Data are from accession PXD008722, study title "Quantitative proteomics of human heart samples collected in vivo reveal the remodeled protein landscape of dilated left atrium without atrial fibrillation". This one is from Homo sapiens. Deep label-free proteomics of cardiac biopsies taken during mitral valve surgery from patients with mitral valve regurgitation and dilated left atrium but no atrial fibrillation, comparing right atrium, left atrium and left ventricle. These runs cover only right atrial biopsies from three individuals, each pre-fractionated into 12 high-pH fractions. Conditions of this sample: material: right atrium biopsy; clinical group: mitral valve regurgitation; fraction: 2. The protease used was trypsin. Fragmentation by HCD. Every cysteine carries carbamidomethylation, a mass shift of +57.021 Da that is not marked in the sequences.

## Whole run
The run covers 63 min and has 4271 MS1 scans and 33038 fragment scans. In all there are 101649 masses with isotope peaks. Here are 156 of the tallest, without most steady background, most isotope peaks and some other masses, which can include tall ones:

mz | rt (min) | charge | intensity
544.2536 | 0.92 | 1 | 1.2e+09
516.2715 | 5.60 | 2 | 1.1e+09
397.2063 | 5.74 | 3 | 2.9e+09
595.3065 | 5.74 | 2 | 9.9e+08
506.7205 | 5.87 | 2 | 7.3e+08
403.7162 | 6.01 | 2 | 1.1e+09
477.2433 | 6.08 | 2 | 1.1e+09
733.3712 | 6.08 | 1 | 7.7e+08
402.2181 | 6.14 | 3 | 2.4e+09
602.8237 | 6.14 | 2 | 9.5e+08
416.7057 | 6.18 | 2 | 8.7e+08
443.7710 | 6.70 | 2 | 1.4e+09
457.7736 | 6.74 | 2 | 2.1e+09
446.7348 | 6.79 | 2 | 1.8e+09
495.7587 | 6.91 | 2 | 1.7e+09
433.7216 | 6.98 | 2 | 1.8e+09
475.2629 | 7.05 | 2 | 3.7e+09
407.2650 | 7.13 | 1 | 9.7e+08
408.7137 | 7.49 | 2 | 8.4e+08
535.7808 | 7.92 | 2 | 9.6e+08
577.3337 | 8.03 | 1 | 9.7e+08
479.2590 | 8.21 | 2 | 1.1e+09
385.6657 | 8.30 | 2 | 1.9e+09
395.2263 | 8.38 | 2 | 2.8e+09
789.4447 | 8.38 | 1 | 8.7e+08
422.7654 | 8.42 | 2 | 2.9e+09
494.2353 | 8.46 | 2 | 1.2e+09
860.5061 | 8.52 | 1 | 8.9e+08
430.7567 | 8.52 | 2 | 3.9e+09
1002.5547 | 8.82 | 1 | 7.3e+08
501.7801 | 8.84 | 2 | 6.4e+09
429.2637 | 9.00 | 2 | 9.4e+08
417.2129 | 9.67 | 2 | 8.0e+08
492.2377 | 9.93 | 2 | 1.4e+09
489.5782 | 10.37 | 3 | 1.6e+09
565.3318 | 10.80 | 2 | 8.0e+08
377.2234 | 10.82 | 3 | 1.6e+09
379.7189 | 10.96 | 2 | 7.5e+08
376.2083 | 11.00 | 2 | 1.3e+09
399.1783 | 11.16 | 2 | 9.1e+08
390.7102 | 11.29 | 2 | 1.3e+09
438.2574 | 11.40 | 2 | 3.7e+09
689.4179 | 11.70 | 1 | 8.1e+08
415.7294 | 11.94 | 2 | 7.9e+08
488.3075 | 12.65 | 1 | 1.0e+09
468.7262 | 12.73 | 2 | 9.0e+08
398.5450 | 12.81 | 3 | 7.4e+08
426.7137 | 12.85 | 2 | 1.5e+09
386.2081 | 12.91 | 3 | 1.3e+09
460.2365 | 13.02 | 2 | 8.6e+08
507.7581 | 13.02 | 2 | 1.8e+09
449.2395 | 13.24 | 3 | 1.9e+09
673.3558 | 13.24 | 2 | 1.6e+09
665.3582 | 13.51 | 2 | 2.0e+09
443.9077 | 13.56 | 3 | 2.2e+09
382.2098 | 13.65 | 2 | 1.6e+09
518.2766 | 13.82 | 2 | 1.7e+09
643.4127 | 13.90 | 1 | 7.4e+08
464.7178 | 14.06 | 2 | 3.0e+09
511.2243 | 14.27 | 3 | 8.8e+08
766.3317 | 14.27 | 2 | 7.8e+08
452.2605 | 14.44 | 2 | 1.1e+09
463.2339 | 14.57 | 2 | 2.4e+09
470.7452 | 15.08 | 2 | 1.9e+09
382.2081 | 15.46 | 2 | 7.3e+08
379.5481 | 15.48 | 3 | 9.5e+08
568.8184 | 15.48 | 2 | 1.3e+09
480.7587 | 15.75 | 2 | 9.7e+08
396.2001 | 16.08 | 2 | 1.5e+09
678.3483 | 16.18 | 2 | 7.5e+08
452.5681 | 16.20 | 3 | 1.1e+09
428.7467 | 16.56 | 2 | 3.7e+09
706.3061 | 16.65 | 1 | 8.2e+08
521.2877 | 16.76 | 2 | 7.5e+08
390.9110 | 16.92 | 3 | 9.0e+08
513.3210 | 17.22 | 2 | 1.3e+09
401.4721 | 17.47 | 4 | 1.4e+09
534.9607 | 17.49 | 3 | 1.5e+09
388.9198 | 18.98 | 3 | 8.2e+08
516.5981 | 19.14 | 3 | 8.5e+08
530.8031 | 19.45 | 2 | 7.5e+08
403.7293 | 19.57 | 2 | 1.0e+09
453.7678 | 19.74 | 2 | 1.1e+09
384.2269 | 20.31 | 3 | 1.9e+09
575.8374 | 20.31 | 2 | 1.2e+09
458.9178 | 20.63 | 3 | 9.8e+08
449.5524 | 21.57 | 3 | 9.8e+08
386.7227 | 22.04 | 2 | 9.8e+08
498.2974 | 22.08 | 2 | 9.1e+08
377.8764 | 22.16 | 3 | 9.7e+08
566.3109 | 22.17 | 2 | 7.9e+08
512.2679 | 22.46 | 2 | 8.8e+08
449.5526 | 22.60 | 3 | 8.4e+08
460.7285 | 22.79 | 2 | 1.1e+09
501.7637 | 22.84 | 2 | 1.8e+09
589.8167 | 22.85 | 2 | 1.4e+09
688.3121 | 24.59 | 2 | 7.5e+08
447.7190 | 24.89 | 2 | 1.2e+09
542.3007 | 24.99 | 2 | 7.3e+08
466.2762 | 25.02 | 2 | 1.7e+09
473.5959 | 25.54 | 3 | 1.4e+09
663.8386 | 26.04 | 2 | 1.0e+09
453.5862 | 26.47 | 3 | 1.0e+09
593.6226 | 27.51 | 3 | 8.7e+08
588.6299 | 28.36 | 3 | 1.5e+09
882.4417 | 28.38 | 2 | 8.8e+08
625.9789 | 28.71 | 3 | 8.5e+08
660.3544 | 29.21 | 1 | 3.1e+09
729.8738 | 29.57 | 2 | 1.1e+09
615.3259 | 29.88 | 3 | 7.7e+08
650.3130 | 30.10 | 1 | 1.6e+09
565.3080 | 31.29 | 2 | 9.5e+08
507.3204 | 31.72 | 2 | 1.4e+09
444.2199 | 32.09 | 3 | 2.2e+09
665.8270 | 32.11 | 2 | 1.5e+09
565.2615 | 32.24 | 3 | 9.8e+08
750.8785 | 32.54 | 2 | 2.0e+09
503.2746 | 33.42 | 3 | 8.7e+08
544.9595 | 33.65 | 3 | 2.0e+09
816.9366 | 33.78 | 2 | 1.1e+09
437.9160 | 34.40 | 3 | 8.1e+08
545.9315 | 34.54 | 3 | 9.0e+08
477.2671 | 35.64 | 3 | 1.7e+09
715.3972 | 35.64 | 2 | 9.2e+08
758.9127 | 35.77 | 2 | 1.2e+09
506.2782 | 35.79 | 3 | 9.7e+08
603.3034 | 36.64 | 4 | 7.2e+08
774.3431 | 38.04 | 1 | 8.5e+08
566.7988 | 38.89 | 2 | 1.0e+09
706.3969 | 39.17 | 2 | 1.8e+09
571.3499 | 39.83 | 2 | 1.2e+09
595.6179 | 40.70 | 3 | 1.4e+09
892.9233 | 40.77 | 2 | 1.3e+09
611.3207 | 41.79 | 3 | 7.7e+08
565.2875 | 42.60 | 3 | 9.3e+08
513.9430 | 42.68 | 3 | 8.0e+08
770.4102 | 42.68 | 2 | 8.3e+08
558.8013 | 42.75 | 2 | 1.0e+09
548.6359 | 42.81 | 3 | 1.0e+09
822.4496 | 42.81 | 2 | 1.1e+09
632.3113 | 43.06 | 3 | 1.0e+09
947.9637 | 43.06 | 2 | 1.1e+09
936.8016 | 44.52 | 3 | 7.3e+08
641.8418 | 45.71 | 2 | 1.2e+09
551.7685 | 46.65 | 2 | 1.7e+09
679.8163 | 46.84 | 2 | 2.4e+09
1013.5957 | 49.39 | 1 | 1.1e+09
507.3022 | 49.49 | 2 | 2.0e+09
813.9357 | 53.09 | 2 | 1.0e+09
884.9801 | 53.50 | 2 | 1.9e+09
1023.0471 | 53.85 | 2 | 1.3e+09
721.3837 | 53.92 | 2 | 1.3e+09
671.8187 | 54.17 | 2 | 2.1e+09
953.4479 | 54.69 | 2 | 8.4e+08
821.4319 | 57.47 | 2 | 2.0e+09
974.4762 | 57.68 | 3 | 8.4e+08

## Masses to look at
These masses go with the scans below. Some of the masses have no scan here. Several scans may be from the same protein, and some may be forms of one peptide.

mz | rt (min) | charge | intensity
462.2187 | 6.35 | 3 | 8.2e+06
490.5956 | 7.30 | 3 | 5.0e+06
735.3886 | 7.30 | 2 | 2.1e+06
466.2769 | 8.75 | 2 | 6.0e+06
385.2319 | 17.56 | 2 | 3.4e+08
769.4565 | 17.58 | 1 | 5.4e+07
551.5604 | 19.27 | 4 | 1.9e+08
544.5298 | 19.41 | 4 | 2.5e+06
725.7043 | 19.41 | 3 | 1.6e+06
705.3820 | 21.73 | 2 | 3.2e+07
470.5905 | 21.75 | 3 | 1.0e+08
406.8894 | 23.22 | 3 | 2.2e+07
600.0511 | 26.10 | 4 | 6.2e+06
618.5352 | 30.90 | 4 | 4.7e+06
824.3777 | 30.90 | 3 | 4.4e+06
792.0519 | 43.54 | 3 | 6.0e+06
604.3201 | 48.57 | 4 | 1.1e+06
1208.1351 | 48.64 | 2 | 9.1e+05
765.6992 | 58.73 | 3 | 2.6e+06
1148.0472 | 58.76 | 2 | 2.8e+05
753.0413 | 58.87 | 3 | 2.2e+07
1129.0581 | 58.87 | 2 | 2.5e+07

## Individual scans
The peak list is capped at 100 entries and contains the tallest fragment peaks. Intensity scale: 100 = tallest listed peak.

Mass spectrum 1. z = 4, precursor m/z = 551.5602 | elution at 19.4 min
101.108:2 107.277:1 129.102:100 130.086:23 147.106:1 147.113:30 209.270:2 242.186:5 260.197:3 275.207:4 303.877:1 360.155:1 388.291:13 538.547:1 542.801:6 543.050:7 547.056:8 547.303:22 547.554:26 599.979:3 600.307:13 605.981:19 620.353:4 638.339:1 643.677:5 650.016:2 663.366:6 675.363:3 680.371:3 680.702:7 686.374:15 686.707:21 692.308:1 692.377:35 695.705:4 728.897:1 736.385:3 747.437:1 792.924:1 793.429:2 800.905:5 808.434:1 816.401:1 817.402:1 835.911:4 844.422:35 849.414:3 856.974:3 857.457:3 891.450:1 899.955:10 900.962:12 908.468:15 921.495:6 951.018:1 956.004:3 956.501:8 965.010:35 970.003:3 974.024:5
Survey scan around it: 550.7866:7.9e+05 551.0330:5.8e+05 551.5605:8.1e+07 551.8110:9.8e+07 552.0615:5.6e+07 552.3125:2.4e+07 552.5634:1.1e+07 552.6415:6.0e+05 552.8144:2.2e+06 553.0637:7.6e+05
Candidates: none found

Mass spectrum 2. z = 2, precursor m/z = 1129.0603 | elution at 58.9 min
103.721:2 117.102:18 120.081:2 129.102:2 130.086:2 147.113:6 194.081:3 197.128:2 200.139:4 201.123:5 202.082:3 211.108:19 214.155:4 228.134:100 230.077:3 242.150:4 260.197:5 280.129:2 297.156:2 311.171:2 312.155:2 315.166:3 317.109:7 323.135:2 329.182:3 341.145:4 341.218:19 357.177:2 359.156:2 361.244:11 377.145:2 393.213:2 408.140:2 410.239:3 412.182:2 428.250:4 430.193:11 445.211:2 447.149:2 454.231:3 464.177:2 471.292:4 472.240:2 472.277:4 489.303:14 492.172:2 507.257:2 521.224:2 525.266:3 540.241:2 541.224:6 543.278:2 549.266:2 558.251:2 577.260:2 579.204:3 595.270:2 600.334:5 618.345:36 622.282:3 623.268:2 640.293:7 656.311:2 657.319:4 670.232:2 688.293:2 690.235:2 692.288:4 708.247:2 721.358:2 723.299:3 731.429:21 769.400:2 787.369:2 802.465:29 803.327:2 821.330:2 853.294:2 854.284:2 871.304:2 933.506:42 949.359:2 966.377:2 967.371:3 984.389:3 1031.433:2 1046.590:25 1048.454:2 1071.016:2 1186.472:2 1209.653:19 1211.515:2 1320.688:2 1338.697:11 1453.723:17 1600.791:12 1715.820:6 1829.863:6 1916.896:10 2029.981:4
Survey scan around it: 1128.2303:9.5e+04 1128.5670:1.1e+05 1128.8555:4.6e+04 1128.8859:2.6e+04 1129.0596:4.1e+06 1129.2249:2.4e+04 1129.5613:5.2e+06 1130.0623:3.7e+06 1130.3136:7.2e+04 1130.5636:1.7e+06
Candidates:
1. VQLSNDFDEYIMAIEQTIK [99%]
From: Complement C3 (C3, P01024)
Fragment matches: 120.081 (imm. F); 129.102 (y1-H2O); 130.086 (y1-NH3); 147.113 (y1); 200.139 (a2); 201.123 (int LS); 202.082 (int SN); 211.108 (b2-NH3); 214.155 (int QL-CO); 228.134 (b2); 230.077 (int ND); 242.150 (int QL); 260.197 (y2); 297.156 (int LSN-H2O); 311.171 (int QLS-H2O); 315.166 (int LSN); 317.109 (int SND); 329.182 (int QLS); 341.145 (int EQT-H2O); 341.218 (b3); 359.156 (int EQT); 361.244 (y3); 377.145 (int NDF); 408.140 (int DEY); 410.239 (b4-H2O); 428.250 (b4); 430.193 (int LSND); 445.211 (int MAIE); 464.177 (int SNDF); 471.292 (y4-H2O); 472.240 (int IEQT); 472.277 (y4-NH3); 489.303 (y4); 492.172 (int NDFD); 521.224 (int DEYI); 525.266 (b5-NH3); 600.334 (y5-H2O); 618.345 (y5); 640.293 (b6-NH3); 657.319 (b6); 731.429 (y6); 787.369 (b7-NH3); 802.465 (y7); 933.506 (y8); 1031.433 (b9-NH3); 1046.590 (y9); 1048.454 (b9); 1071.016 (y18-NH3(2+)); 1209.653 (y10); 1211.515 (b10); 1320.688 (y11-H2O); 1338.697 (y11); 1453.723 (y12); 1600.791 (y13); 1715.820 (y14); 1829.863 (y15); 1916.896 (y16); 2029.981 (y17)

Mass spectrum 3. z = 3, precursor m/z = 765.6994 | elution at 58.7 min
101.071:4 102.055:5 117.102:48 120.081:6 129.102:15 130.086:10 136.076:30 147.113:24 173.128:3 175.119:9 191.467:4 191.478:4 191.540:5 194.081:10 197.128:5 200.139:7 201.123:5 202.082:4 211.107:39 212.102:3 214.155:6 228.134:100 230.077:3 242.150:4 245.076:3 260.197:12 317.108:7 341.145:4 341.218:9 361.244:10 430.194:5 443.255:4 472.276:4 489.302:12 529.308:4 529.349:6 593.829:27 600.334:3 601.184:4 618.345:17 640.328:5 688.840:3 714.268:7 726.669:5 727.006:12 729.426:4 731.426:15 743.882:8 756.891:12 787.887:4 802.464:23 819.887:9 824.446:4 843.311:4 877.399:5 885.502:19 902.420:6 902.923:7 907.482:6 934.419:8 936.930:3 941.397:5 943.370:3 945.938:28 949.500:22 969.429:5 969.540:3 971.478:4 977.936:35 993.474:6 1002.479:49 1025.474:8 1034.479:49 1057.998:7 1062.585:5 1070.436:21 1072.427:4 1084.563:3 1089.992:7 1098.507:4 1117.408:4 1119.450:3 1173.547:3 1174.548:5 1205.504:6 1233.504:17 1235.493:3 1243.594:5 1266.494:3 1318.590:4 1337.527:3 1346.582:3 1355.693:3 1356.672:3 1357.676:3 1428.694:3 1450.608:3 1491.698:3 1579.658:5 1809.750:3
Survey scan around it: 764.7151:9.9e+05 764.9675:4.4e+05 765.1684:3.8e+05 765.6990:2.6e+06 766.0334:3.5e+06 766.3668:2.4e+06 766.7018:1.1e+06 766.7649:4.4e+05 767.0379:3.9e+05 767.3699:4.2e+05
Against scan 2, this peptide measures about 37.97 Da heavier. The peaks in common include that scan's b3, y1, y2, y3, y4, y5, y6 and y7. Shifted by that mass: that scan's y12 to 1491.698.
Candidates:
1. VQLSNDFDEYIM(+15.99)AIEQTIK + a sodium ion in place of a proton (+21.982 Da) (site open) [90%]
From: Complement C3 (C3, P01024)
Fragment matches: 101.071 (imm. Q); 102.055 (imm. E); 120.081 (imm. F); 129.102 (y1-H2O); 130.086 (y1-NH3); 136.076 (imm. Y); 147.113 (y1); 173.128 (int LS-CO); 200.139 (a2); 201.123 (int LS); 202.082 (int SN); 211.107 (b2-NH3); 214.155 (int QL-CO); 228.134 (b2); 230.077 (int ND); 242.150 (int QL); 260.197 (y2); 317.108 (int SND); 341.218 (b3); 361.244 (y3); 430.194 (int LSND); 472.276 (y4-NH3); 489.302 (y4); 600.334 (y5-H2O); 618.345 (y5); 731.426 (y6); 787.887 (y13-CH4SO(2+)); 802.464 (y7); 819.887 (y13(2+)); 877.399 (y14(2+)); 885.502 (y8-CH4SO); 902.420 (y15-CH4SO(2+)); 902.923 (y15-CH4SO(2+) 13C); 934.419 (y15(2+)); 941.397 (b8); 945.938 (y16-CH4SO(2+)); 949.500 (y8); 969.429 (y16-NH3(2+)); 977.936 (y16(2+)); 1002.479 (y17-CH4SO(2+)); 1025.474 (y17-H2O(2+)); 1034.479 (y17(2+)); 1062.585 (y9); 1070.436 (b9); 1089.992 (y18-NH3(2+)); 1098.507 (y18(2+)); 1205.504 (a10); 1233.504 (b10); 1318.590 (a11); 1346.582 (b11); 1491.698 (y12)

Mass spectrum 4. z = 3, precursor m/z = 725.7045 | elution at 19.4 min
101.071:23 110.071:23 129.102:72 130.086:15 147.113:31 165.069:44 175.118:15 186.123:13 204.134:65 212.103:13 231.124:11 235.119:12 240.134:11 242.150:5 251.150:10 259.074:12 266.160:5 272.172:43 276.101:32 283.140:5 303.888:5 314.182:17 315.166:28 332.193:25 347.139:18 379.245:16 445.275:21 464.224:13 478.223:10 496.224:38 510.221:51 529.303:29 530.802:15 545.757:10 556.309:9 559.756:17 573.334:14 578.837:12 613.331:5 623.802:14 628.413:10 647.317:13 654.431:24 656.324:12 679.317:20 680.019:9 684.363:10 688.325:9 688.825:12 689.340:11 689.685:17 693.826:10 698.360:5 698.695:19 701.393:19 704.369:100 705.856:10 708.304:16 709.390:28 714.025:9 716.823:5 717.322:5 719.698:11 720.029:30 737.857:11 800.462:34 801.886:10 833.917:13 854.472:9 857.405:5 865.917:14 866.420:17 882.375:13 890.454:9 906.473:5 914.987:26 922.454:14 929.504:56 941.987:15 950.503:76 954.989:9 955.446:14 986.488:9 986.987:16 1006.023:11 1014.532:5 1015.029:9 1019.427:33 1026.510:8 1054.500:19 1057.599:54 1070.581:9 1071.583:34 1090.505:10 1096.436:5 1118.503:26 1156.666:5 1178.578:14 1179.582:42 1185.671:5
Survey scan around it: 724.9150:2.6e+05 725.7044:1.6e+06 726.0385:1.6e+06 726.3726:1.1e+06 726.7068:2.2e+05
Candidates:
1. M(+15.99)QASYREHVKEVQQLQGK [99%]
From: Ribosome-binding protein 1 (RRBP1, Q9P2E9)
Fragment matches: 101.071 (imm. Q); 110.071 (imm. H); 129.102 (y1-H2O); 130.086 (y1-NH3); 147.113 (y1); 186.123 (y2-H2O); 204.134 (y2); 212.103 (b2-CH4SO); 242.150 (int QL); 259.074 (b2-NH3); 276.101 (b2); 283.140 (b3-CH4SO); 314.182 (y3-H2O); 315.166 (y3-NH3); 332.193 (y3); 347.139 (b3); 445.275 (y4); 510.221 (b8(2+)); 529.303 (y9(2+)); 556.309 (y5-NH3); 559.756 (b9(2+)); 573.334 (y5); 578.837 (y10(2+)); 623.802 (b10(2+)); 679.317 (b11-H2O(2+)); 684.363 (y6-NH3); 688.325 (b11(2+)); 688.825 (b11(2+) 13C); 689.340 (b6-CH4SO); 701.393 (y6); 704.369 (parent-CH4SO(3+)); 719.698 (parent-H2O(3+)); 720.029 (parent-NH3(3+)); 737.857 (b12(2+)); 800.462 (y7); 801.886 (b13(2+)); 857.405 (b14-NH3(2+)); 865.917 (b14(2+)); 866.420 (b14(2+) 13C); 882.375 (b7); 906.473 (y15-NH3(2+)); 914.987 (y15(2+)); 922.454 (b15(2+)); 929.504 (y8); 941.987 (y16-NH3(2+)); 950.503 (y16(2+)); 986.488 (b16(2+)); 986.987 (b16(2+) 13C); 1006.023 (y17-NH3(2+)); 1014.532 (y17(2+)); 1015.029 (y17(2+) 13C); 1019.427 (b8); 1054.500 (b9-CH4SO); 1057.599 (y9); 1090.505 (a9); 1118.503 (b9); 1156.666 (y10)

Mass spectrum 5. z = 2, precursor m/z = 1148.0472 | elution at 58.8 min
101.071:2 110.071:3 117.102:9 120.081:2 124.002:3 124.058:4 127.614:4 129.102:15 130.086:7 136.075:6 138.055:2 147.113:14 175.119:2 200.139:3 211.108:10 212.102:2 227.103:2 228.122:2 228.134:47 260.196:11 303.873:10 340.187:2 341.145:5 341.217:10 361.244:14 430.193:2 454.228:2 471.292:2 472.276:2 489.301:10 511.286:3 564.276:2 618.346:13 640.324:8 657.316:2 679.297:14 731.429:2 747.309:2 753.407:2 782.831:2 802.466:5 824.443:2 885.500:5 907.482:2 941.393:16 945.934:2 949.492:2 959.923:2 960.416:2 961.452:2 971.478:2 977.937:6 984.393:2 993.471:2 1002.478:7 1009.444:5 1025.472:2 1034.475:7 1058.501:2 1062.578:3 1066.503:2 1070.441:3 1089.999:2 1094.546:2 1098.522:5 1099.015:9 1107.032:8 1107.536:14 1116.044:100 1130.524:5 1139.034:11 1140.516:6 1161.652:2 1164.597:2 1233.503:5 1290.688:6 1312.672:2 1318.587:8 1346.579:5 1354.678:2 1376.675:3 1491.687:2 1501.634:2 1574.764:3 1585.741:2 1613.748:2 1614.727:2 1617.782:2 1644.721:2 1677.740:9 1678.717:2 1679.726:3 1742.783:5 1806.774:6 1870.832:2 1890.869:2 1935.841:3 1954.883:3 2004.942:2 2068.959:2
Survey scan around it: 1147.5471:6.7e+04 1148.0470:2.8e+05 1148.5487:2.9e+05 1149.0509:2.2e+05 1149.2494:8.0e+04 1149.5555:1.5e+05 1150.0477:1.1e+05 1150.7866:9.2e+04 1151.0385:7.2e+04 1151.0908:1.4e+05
The same neutral mass as scan 3, in a different charge state and at about the same time. A modification may sit on another residue here, which would move the fragments between the two sites. Shared peaks include that scan's y5, y6, y7, y8, y9, y16(2+), y17(2+) and y18(2+).
Candidates:
1. VQLSNDFDEYIM(+15.99)AIEQTIK, carrying a sodium ion in place of a proton (+21.982 Da) at an undetermined site [90%]
From: Complement C3 (C3, P01024)
Fragment matches: 101.071 (imm. Q); 120.081 (imm. F); 129.102 (y1-H2O); 130.086 (y1-NH3); 136.075 (imm. Y); 147.113 (y1); 200.139 (a2); 211.108 (b2-NH3); 228.134 (b2); 260.196 (y2); 341.217 (b3); 361.244 (y3); 471.292 (y4-H2O); 472.276 (y4-NH3); 489.301 (y4); 618.346 (y5); 679.297 (b6); 731.429 (y6); 802.466 (y7); 885.500 (y8-CH4SO); 941.393 (b8); 945.934 (y16-CH4SO(2+)); 949.492 (y8); 977.937 (y16(2+)); 1002.478 (y17-CH4SO(2+)); 1025.472 (y17-H2O(2+)); 1034.475 (y17(2+)); 1062.578 (y9); 1066.503 (y18-CH4SO(2+)); 1070.441 (b9); 1089.999 (y18-NH3(2+)); 1098.522 (y18(2+)); 1099.015 (y18(2+) 13C); 1116.044 (parent-CH4SO(2+)); 1139.034 (parent-H2O(2+)); 1161.652 (y10-CH4SO); 1233.503 (b10); 1290.688 (y11-CH4SO); 1318.587 (a11); 1346.579 (b11); 1354.678 (y11); 1613.748 (b14-CH4SO); 1677.740 (b14); 1742.783 (b15-CH4SO); 1806.774 (b15); 1870.832 (b16-CH4SO); 1890.869 (y16-CH4SO); 1954.883 (y16)

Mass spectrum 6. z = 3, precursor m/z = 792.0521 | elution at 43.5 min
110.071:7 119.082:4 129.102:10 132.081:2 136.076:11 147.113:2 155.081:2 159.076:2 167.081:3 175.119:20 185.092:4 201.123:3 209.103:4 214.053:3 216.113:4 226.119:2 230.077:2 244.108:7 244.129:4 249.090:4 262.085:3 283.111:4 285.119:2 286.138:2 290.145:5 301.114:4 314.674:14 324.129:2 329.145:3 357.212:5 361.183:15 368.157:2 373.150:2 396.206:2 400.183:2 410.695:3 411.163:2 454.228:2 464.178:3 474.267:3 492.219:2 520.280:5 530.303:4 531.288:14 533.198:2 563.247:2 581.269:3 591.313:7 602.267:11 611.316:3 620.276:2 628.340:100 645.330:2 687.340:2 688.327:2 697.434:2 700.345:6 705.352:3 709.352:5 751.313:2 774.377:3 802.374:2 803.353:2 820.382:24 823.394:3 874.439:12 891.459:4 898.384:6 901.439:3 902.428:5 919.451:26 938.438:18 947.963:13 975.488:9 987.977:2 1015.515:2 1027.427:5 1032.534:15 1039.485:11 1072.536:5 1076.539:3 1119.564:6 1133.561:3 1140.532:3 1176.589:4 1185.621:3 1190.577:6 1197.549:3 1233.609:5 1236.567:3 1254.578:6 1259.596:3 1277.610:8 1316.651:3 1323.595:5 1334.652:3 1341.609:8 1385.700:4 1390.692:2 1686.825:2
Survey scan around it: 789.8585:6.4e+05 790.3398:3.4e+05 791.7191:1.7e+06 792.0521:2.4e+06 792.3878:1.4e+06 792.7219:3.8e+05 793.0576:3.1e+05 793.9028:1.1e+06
Candidates: no reliable match

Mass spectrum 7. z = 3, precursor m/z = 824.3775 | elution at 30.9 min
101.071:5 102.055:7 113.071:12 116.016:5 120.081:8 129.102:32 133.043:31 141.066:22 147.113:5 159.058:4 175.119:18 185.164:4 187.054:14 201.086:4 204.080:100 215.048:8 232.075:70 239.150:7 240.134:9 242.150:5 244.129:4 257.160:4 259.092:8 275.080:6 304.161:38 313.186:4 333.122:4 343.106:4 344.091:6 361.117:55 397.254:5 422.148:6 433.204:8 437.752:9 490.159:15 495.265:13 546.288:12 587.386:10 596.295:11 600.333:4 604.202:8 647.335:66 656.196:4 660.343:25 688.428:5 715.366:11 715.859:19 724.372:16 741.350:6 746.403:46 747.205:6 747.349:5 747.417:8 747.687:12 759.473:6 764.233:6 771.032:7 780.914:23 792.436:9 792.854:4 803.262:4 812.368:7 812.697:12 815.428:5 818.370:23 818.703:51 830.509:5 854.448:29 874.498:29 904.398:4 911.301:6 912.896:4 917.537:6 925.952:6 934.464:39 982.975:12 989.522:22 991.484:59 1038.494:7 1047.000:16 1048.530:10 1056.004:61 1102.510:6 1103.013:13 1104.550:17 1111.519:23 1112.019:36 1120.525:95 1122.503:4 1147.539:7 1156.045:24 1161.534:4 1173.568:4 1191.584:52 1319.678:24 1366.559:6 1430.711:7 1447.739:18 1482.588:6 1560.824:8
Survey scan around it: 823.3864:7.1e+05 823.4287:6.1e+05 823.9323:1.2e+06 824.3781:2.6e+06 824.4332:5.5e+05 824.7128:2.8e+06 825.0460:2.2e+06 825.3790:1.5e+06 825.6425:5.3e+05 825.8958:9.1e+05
Candidates:
1. CAEENCFIQKSDDKVTLEER [99%]
From: Complement C3 (C3, P01024)
Fragment matches: 101.071 (imm. Q); 102.055 (imm. E); 120.081 (imm. F); 133.043 (a1); 175.119 (y1); 201.086 (int AE); 204.080 (a2); 232.075 (b2); 242.150 (int IQ); 244.129 (int DK); 257.160 (int QK); 259.092 (int EE); 275.080 (int NC); 304.161 (y2); 333.122 (a3); 343.106 (b3-H2O); 361.117 (b3); 422.148 (int NCF); 433.204 (y3); 437.752 (y7(2+)); 490.159 (b4); 495.265 (y8(2+)); 546.288 (y4); 596.295 (y10(2+)); 604.202 (b5); 647.335 (y5); 660.343 (y11(2+)); 715.366 (y12-H2O(2+)); 715.859 (y12-NH3(2+)); 724.372 (y12(2+)); 746.403 (y6); 747.205 (b6-NH3); 747.349 (y18(3+)); 747.687 (y18(3+) 13C); 764.233 (b6); 771.032 (y19(3+)); 780.914 (y13(2+)); 818.370 (parent-H2O(3+)); 818.703 (parent-NH3(3+)); 854.448 (y14(2+)); 874.498 (y7); 911.301 (b7); 912.896 (b15(2+)); 925.952 (y15-NH3(2+)); 934.464 (y15(2+)); 982.975 (y16-NH3(2+)); 989.522 (y8); 991.484 (y16(2+)); 1047.000 (y17-H2O(2+)); 1056.004 (y17(2+)); 1104.550 (y9); 1111.519 (y18-H2O(2+)); 1112.019 (y18-NH3(2+)); 1120.525 (y18(2+)); 1147.539 (y19-NH3(2+)); 1156.045 (y19(2+)); 1173.568 (y10-H2O); 1191.584 (y10); 1319.678 (y11); 1430.711 (y12-NH3); 1447.739 (y12); 1482.588 (b12); 1560.824 (y13)

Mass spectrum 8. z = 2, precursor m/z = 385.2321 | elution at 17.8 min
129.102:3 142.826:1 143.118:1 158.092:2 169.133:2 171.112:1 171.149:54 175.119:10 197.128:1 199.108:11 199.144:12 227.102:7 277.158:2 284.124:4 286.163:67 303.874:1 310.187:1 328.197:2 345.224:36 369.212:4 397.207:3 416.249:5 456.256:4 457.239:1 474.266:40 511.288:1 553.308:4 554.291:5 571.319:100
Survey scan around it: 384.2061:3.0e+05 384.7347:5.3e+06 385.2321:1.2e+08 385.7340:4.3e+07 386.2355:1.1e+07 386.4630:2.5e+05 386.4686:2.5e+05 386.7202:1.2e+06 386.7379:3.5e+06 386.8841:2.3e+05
Candidates:
1. VVPEGIR [99%]
From: Complement C3 (C3, P01024)
Fragment matches: 143.118 (int GI-CO); 158.092 (y1-NH3); 169.133 (int VP-CO); 171.112 (int GI); 171.149 (a2); 175.119 (y1); 197.128 (int VP); 199.108 (int PE-CO); 199.144 (b2); 227.102 (int PE); 277.158 (y5-H2O(2+)); 284.124 (int PEG); 286.163 (y5(2+)); 328.197 (y3-NH3); 345.224 (y3); 397.207 (int PEGI); 456.256 (y4-H2O); 457.239 (y4-NH3); 474.266 (y4); 553.308 (y5-H2O); 554.291 (y5-NH3); 571.319 (y5)

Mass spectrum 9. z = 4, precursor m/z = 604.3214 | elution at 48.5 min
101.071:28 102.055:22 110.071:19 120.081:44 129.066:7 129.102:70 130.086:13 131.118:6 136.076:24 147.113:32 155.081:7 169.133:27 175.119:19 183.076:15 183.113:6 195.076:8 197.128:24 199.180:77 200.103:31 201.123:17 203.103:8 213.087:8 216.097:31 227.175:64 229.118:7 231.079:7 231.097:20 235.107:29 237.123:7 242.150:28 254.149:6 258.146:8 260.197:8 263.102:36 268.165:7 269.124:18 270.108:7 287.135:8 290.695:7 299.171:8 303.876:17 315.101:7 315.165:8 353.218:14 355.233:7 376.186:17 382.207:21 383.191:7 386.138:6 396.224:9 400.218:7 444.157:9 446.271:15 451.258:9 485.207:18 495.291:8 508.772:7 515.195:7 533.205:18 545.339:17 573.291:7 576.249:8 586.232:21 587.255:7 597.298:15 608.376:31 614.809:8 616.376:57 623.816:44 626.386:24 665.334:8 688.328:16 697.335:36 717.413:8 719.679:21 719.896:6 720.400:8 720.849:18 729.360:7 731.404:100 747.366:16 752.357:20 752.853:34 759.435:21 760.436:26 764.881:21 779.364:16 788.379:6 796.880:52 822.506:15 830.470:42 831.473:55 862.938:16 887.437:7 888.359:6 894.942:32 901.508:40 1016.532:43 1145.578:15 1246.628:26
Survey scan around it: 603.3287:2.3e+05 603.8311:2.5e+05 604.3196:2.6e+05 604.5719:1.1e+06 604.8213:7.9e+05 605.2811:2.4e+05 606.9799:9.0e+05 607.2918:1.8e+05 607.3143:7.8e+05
Candidates:
1. ILLQGTPVAQM(+15.99)TEDAVDAERLK [99%]
From: Complement C3 (C3, P01024)
Fragment matches: 101.071 (imm. Q); 102.055 (imm. E); 129.102 (y1-H2O); 130.086 (y1-NH3); 147.113 (y1); 169.133 (int PV-CO); 197.128 (int PV); 199.180 (a2); 200.103 (int AQ); 203.103 (int TE-CO); 213.087 (int TE-H2O); 227.175 (b2); 231.097 (int TE); 242.150 (int LQ); 260.197 (y2); 268.165 (int PVA); 269.124 (int QGT-H2O); 287.135 (int QGT); 299.171 (int LQG); 355.233 (int LLQ); 396.224 (int PVAQ); 400.218 (int LQGT); 451.258 (y8(2+)); 508.772 (y9(2+)); 545.339 (y4); 573.291 (y10(2+)); 608.376 (b6-H2O); 614.809 (y11-H2O(2+)); 616.376 (y5); 623.816 (y11(2+)); 626.386 (b6); 665.334 (y12-CH4SO(2+)); 688.328 (y12-H2O(2+)); 697.335 (y12(2+)); 731.404 (y6); 752.357 (y13-H2O(2+)); 752.853 (y13-NH3(2+)); 764.881 (y14-CH4SO(2+)); 796.880 (y14(2+)); 822.506 (b8); 830.470 (y7); 862.938 (y16-CH4SO(2+)); 894.942 (y16(2+)); 901.508 (y8); 1016.532 (y9); 1145.578 (y10); 1246.628 (y11)

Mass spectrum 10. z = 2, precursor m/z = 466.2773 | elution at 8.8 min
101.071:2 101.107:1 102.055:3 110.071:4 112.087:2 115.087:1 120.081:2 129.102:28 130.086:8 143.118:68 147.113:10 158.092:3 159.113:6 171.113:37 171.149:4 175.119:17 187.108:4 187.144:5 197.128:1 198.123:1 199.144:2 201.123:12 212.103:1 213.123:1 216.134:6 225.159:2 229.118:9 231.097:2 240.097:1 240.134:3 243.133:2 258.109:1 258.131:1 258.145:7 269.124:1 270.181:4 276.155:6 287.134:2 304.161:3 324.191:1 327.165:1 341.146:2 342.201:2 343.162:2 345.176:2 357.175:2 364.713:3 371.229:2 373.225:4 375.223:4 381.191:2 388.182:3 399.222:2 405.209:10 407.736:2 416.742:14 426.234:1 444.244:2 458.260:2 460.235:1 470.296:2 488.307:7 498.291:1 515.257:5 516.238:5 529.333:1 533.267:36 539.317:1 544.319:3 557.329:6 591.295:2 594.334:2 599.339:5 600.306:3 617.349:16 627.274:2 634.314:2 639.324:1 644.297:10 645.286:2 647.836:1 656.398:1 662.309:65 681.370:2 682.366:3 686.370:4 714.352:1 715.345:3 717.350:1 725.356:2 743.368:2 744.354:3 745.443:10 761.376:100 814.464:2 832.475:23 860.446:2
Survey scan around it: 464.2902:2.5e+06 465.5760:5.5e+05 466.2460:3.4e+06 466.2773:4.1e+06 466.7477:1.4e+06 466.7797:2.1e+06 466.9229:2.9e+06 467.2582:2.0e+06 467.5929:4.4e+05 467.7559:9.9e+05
Candidates:
1. VSKELVEK [99%]
From: Ribosome-binding protein 1 (RRBP1, Q9P2E9)
Fragment matches: 101.107 (imm. K); 102.055 (imm. E); 129.102 (y1-H2O); 130.086 (y1-NH3); 147.113 (y1); 159.113 (a2); 187.108 (b2); 258.145 (y2-H2O); 276.155 (y2); 324.191 (int ELV-H2O); 327.165 (int SKE-H2O); 342.201 (int ELV); 345.176 (int SKE); 364.713 (y6-NH3(2+)); 371.229 (int KEL); 373.225 (y6(2+)); 375.223 (y3); 407.736 (y7-H2O(2+)); 416.742 (y7(2+)); 426.234 (b4-H2O); 444.244 (b4); 458.260 (int SKEL); 470.296 (y4-H2O); 488.307 (y4); 529.333 (a5); 539.317 (b5-H2O); 557.329 (b5); 599.339 (y5-H2O); 617.349 (y5); 656.398 (b6); 745.443 (y6); 814.464 (y7-H2O); 832.475 (y7)
Further peaks fit a co-eluting peptide: AVVEQTER [z=2] - 171.113 (b2); 175.119 (y1); 270.181 (b3); 304.161 (y2); 399.222 (b4); 405.209 (y3); 533.267 (y4); 662.309 (y5); 761.376 (y6); 860.446 (y7)

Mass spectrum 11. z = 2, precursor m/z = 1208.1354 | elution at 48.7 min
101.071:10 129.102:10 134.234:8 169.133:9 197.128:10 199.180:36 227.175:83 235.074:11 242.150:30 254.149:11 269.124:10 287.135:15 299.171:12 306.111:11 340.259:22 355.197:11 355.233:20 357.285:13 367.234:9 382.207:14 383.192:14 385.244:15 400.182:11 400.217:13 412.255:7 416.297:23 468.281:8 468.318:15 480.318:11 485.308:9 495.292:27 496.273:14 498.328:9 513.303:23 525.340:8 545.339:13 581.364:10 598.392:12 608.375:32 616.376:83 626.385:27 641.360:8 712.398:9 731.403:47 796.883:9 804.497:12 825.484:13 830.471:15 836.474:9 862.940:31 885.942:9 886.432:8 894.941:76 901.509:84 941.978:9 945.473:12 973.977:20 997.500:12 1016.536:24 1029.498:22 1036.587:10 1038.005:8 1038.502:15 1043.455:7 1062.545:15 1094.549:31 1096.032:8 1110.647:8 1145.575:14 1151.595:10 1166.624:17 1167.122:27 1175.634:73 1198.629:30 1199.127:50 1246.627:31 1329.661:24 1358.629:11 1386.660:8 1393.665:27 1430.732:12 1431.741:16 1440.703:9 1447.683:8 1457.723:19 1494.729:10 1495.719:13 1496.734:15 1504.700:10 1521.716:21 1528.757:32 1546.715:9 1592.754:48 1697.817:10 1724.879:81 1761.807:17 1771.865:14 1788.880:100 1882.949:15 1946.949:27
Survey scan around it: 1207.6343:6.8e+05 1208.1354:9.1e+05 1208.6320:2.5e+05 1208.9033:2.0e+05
Candidates:
1. ILLQGTPVAQM(+15.99)TEDAVDAERLK as its M+1 isotope [99%]
From: Complement C3 (C3, P01024)
Fragment matches: 101.071 (imm. Q); 129.102 (y1-H2O); 169.133 (int PV-CO); 197.128 (int PV); 199.180 (a2); 227.175 (b2); 242.150 (int LQ); 269.124 (int QGT-H2O); 287.135 (int QGT); 299.171 (int LQG); 340.259 (b3); 355.197 (int GTPV); 355.233 (int LLQ); 400.217 (int LQGT); 412.255 (int LLQG); 416.297 (y3); 468.318 (b4); 525.340 (b5); 545.339 (y4); 598.392 (a6); 608.375 (b6-H2O); 616.376 (y5); 626.385 (b6); 731.403 (y6); 796.883 (y14(2+)); 804.497 (b8-H2O); 830.471 (y7); 862.940 (y16-CH4SO(2+)); 885.942 (y16-H2O(2+)); 886.432 (y16-NH3(2+)); 894.941 (y16(2+)); 901.509 (y8); 941.978 (y18-CH4SO(2+)); 945.473 (y17(2+)); 973.977 (y18(2+)); 1016.536 (y9); 1029.498 (y19-NH3(2+)); 1038.005 (y19(2+)); 1038.502 (y19(2+) 13C); 1062.545 (y20-CH4SO(2+)); 1094.549 (y20(2+)); 1145.575 (y10); 1175.634 (parent-CH4SO(2+)); 1198.629 (parent-H2O(2+)); 1199.127 (parent-NH3(2+)); 1246.627 (y11); 1329.661 (y12-CH4SO); 1393.665 (y12); 1457.723 (y13-CH4SO); 1496.734 (b14-NH3); 1504.700 (y13-NH3); 1521.716 (y13); 1528.757 (y14-CH4SO); 1592.754 (y14); 1724.879 (y16-CH4SO); 1771.865 (y16-NH3); 1788.880 (y16); 1882.949 (y18-CH4SO); 1946.949 (y18)

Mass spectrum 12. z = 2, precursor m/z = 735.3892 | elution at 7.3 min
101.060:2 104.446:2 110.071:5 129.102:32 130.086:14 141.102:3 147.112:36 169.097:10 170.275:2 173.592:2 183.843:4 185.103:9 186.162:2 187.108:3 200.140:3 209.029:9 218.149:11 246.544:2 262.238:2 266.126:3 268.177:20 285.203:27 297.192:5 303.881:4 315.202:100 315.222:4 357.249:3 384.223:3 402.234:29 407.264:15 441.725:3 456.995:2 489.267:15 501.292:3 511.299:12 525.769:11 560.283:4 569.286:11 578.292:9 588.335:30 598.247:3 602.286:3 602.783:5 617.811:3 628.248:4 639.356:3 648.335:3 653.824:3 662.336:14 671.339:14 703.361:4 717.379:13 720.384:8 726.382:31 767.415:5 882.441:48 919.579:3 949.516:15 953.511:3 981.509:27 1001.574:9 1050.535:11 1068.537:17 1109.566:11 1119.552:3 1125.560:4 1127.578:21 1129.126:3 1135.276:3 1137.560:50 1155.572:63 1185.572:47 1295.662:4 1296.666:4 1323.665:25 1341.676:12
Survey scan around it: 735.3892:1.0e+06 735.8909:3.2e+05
Candidates:
1. KRPEQQDVSSPAK [99%]
From: Serine/threonine-protein kinase WNK2 (WNK2, Q9Y3S1)
Fragment matches: 129.102 (y1-H2O); 130.086 (y1-NH3); 141.102 (int PA-CO); 147.112 (y1); 169.097 (int PA); 187.108 (int VS); 200.140 (y2-H2O); 218.149 (y2); 268.177 (b2-NH3); 285.203 (b2); 297.192 (y3-H2O); 315.202 (y3); 384.223 (y4-H2O); 402.234 (y4); 441.725 (b7(2+)); 489.267 (y5); 511.299 (b4); 525.769 (b9-H2O(2+)); 569.286 (b10-H2O(2+)); 578.292 (b10(2+)); 588.335 (y6); 598.247 (int PEQQD); 617.811 (b11-H2O(2+)); 639.356 (b5); 653.824 (b12-NH3(2+)); 662.336 (b12(2+)); 671.339 (y12(2+)); 703.361 (y7); 726.382 (parent-H2O(2+)); 767.415 (b6); 882.441 (b7); 953.511 (a8); 981.509 (b8); 1050.535 (b9-H2O); 1068.537 (b9); 1127.578 (a10); 1137.560 (b10-H2O); 1155.572 (b10); 1185.572 (y11); 1295.662 (a12); 1296.666 (a12 13C); 1323.665 (b12); 1341.676 (y12)

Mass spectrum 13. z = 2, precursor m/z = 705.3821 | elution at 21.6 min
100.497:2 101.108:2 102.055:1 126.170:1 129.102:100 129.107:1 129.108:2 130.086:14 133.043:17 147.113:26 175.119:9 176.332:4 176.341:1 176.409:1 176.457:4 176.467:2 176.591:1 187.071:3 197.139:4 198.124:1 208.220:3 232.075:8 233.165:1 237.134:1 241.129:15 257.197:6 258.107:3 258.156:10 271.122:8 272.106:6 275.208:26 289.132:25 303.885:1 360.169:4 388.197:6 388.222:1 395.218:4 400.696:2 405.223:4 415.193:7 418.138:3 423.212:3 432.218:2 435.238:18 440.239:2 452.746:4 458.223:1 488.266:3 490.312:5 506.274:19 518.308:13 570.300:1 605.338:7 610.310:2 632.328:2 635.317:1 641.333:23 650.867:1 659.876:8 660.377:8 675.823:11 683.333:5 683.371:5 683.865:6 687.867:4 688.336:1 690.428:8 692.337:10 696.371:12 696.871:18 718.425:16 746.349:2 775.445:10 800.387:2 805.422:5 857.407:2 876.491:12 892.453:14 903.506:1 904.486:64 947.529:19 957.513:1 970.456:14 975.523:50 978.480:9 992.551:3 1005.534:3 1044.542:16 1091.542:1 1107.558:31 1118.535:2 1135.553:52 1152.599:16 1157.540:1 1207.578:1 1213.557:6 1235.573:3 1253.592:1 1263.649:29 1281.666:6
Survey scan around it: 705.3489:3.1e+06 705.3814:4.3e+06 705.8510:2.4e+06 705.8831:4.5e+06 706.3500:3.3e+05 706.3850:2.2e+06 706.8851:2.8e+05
Candidates:
1. TRFISLGEACKK [99%]
From: Complement C3 (C3, P01024)
Fragment matches: 101.108 (imm. K); 102.055 (imm. E); 129.102 (y1-H2O); 130.086 (y1-NH3); 133.043 (imm. C(cam)); 147.113 (y1); 187.071 (int GE); 232.075 (int AC); 241.129 (b2-NH3); 257.197 (y2-H2O); 258.107 (int GEA); 258.156 (b2); 275.208 (y2); 289.132 (int CK); 360.169 (int ACK); 388.197 (b3-NH3); 388.222 (b7(2+)); 405.223 (b3); 418.138 (int GEAC); 435.238 (y3); 452.746 (b8(2+)); 488.266 (b9(2+)); 490.312 (a4); 506.274 (y4); 518.308 (b4); 605.338 (b5); 632.328 (b11(2+)); 635.317 (y5); 690.428 (a6); 692.337 (y6); 696.371 (parent-H2O(2+)); 696.871 (parent-NH3(2+)); 718.425 (b6); 775.445 (b7); 805.422 (y7); 876.491 (a8); 892.453 (y8); 904.486 (b8); 947.529 (a9); 957.513 (b9-H2O); 975.523 (b9); 1005.534 (y9); 1107.558 (a10); 1118.535 (b10-NH3); 1135.553 (b10); 1152.599 (y10); 1263.649 (b11)

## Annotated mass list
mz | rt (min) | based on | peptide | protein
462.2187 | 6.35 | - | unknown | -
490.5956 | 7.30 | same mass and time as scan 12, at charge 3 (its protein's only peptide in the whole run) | KRPEQQDVSSPAK | WNK2 (rests on one peptide)
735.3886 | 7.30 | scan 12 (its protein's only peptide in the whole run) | KRPEQQDVSSPAK | WNK2 (rests on one peptide)
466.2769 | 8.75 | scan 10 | VSKELVEK | RRBP1
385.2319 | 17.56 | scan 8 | VVPEGIR | C3
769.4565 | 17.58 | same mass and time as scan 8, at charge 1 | VVPEGIR | C3
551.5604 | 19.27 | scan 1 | unknown | -
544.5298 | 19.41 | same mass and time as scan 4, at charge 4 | M(+15.99)QASYREHVKEVQQLQGK | RRBP1
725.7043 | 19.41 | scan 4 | M(+15.99)QASYREHVKEVQQLQGK | RRBP1
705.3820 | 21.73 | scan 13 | TRFISLGEACKK | C3
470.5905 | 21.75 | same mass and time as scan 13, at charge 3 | TRFISLGEACKK | C3
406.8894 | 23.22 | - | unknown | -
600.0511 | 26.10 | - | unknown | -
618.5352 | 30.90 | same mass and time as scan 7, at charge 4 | CAEENCFIQKSDDKVTLEER | C3
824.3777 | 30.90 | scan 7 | CAEENCFIQKSDDKVTLEER | C3
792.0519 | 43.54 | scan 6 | unknown | -
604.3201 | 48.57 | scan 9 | ILLQGTPVAQM(+15.99)TEDAVDAERLK | C3
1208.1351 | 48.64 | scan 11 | ILLQGTPVAQM(+15.99)TEDAVDAERLK as its M+1 isotope | C3
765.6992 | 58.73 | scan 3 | VQLSNDFDEYIM(+15.99)AIEQTIK with a sodium ion in place of a proton (+21.982 Da) (unlocalised) | C3
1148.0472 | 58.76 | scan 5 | VQLSNDFDEYIM(+15.99)AIEQTIK + a sodium ion in place of a proton (+21.982 Da) (site open) | C3
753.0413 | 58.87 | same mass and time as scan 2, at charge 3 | VQLSNDFDEYIMAIEQTIK | C3
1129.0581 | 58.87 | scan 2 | VQLSNDFDEYIMAIEQTIK | C3

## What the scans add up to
- Scans 2, 3, 5, 7, 8, 9, 11 and 13: 5 peptides of Complement C3 (C3, P01024). These scans cover residues 711-722, 931-937, 980-1001, 1513-1532 and 1552-1570 of its 1663 residues.
- Scans 4 and 10: 2 peptides of Ribosome-binding protein 1 (RRBP1, Q9P2E9). These scans cover residues 762-779 and 834-841 of its 1410 residues.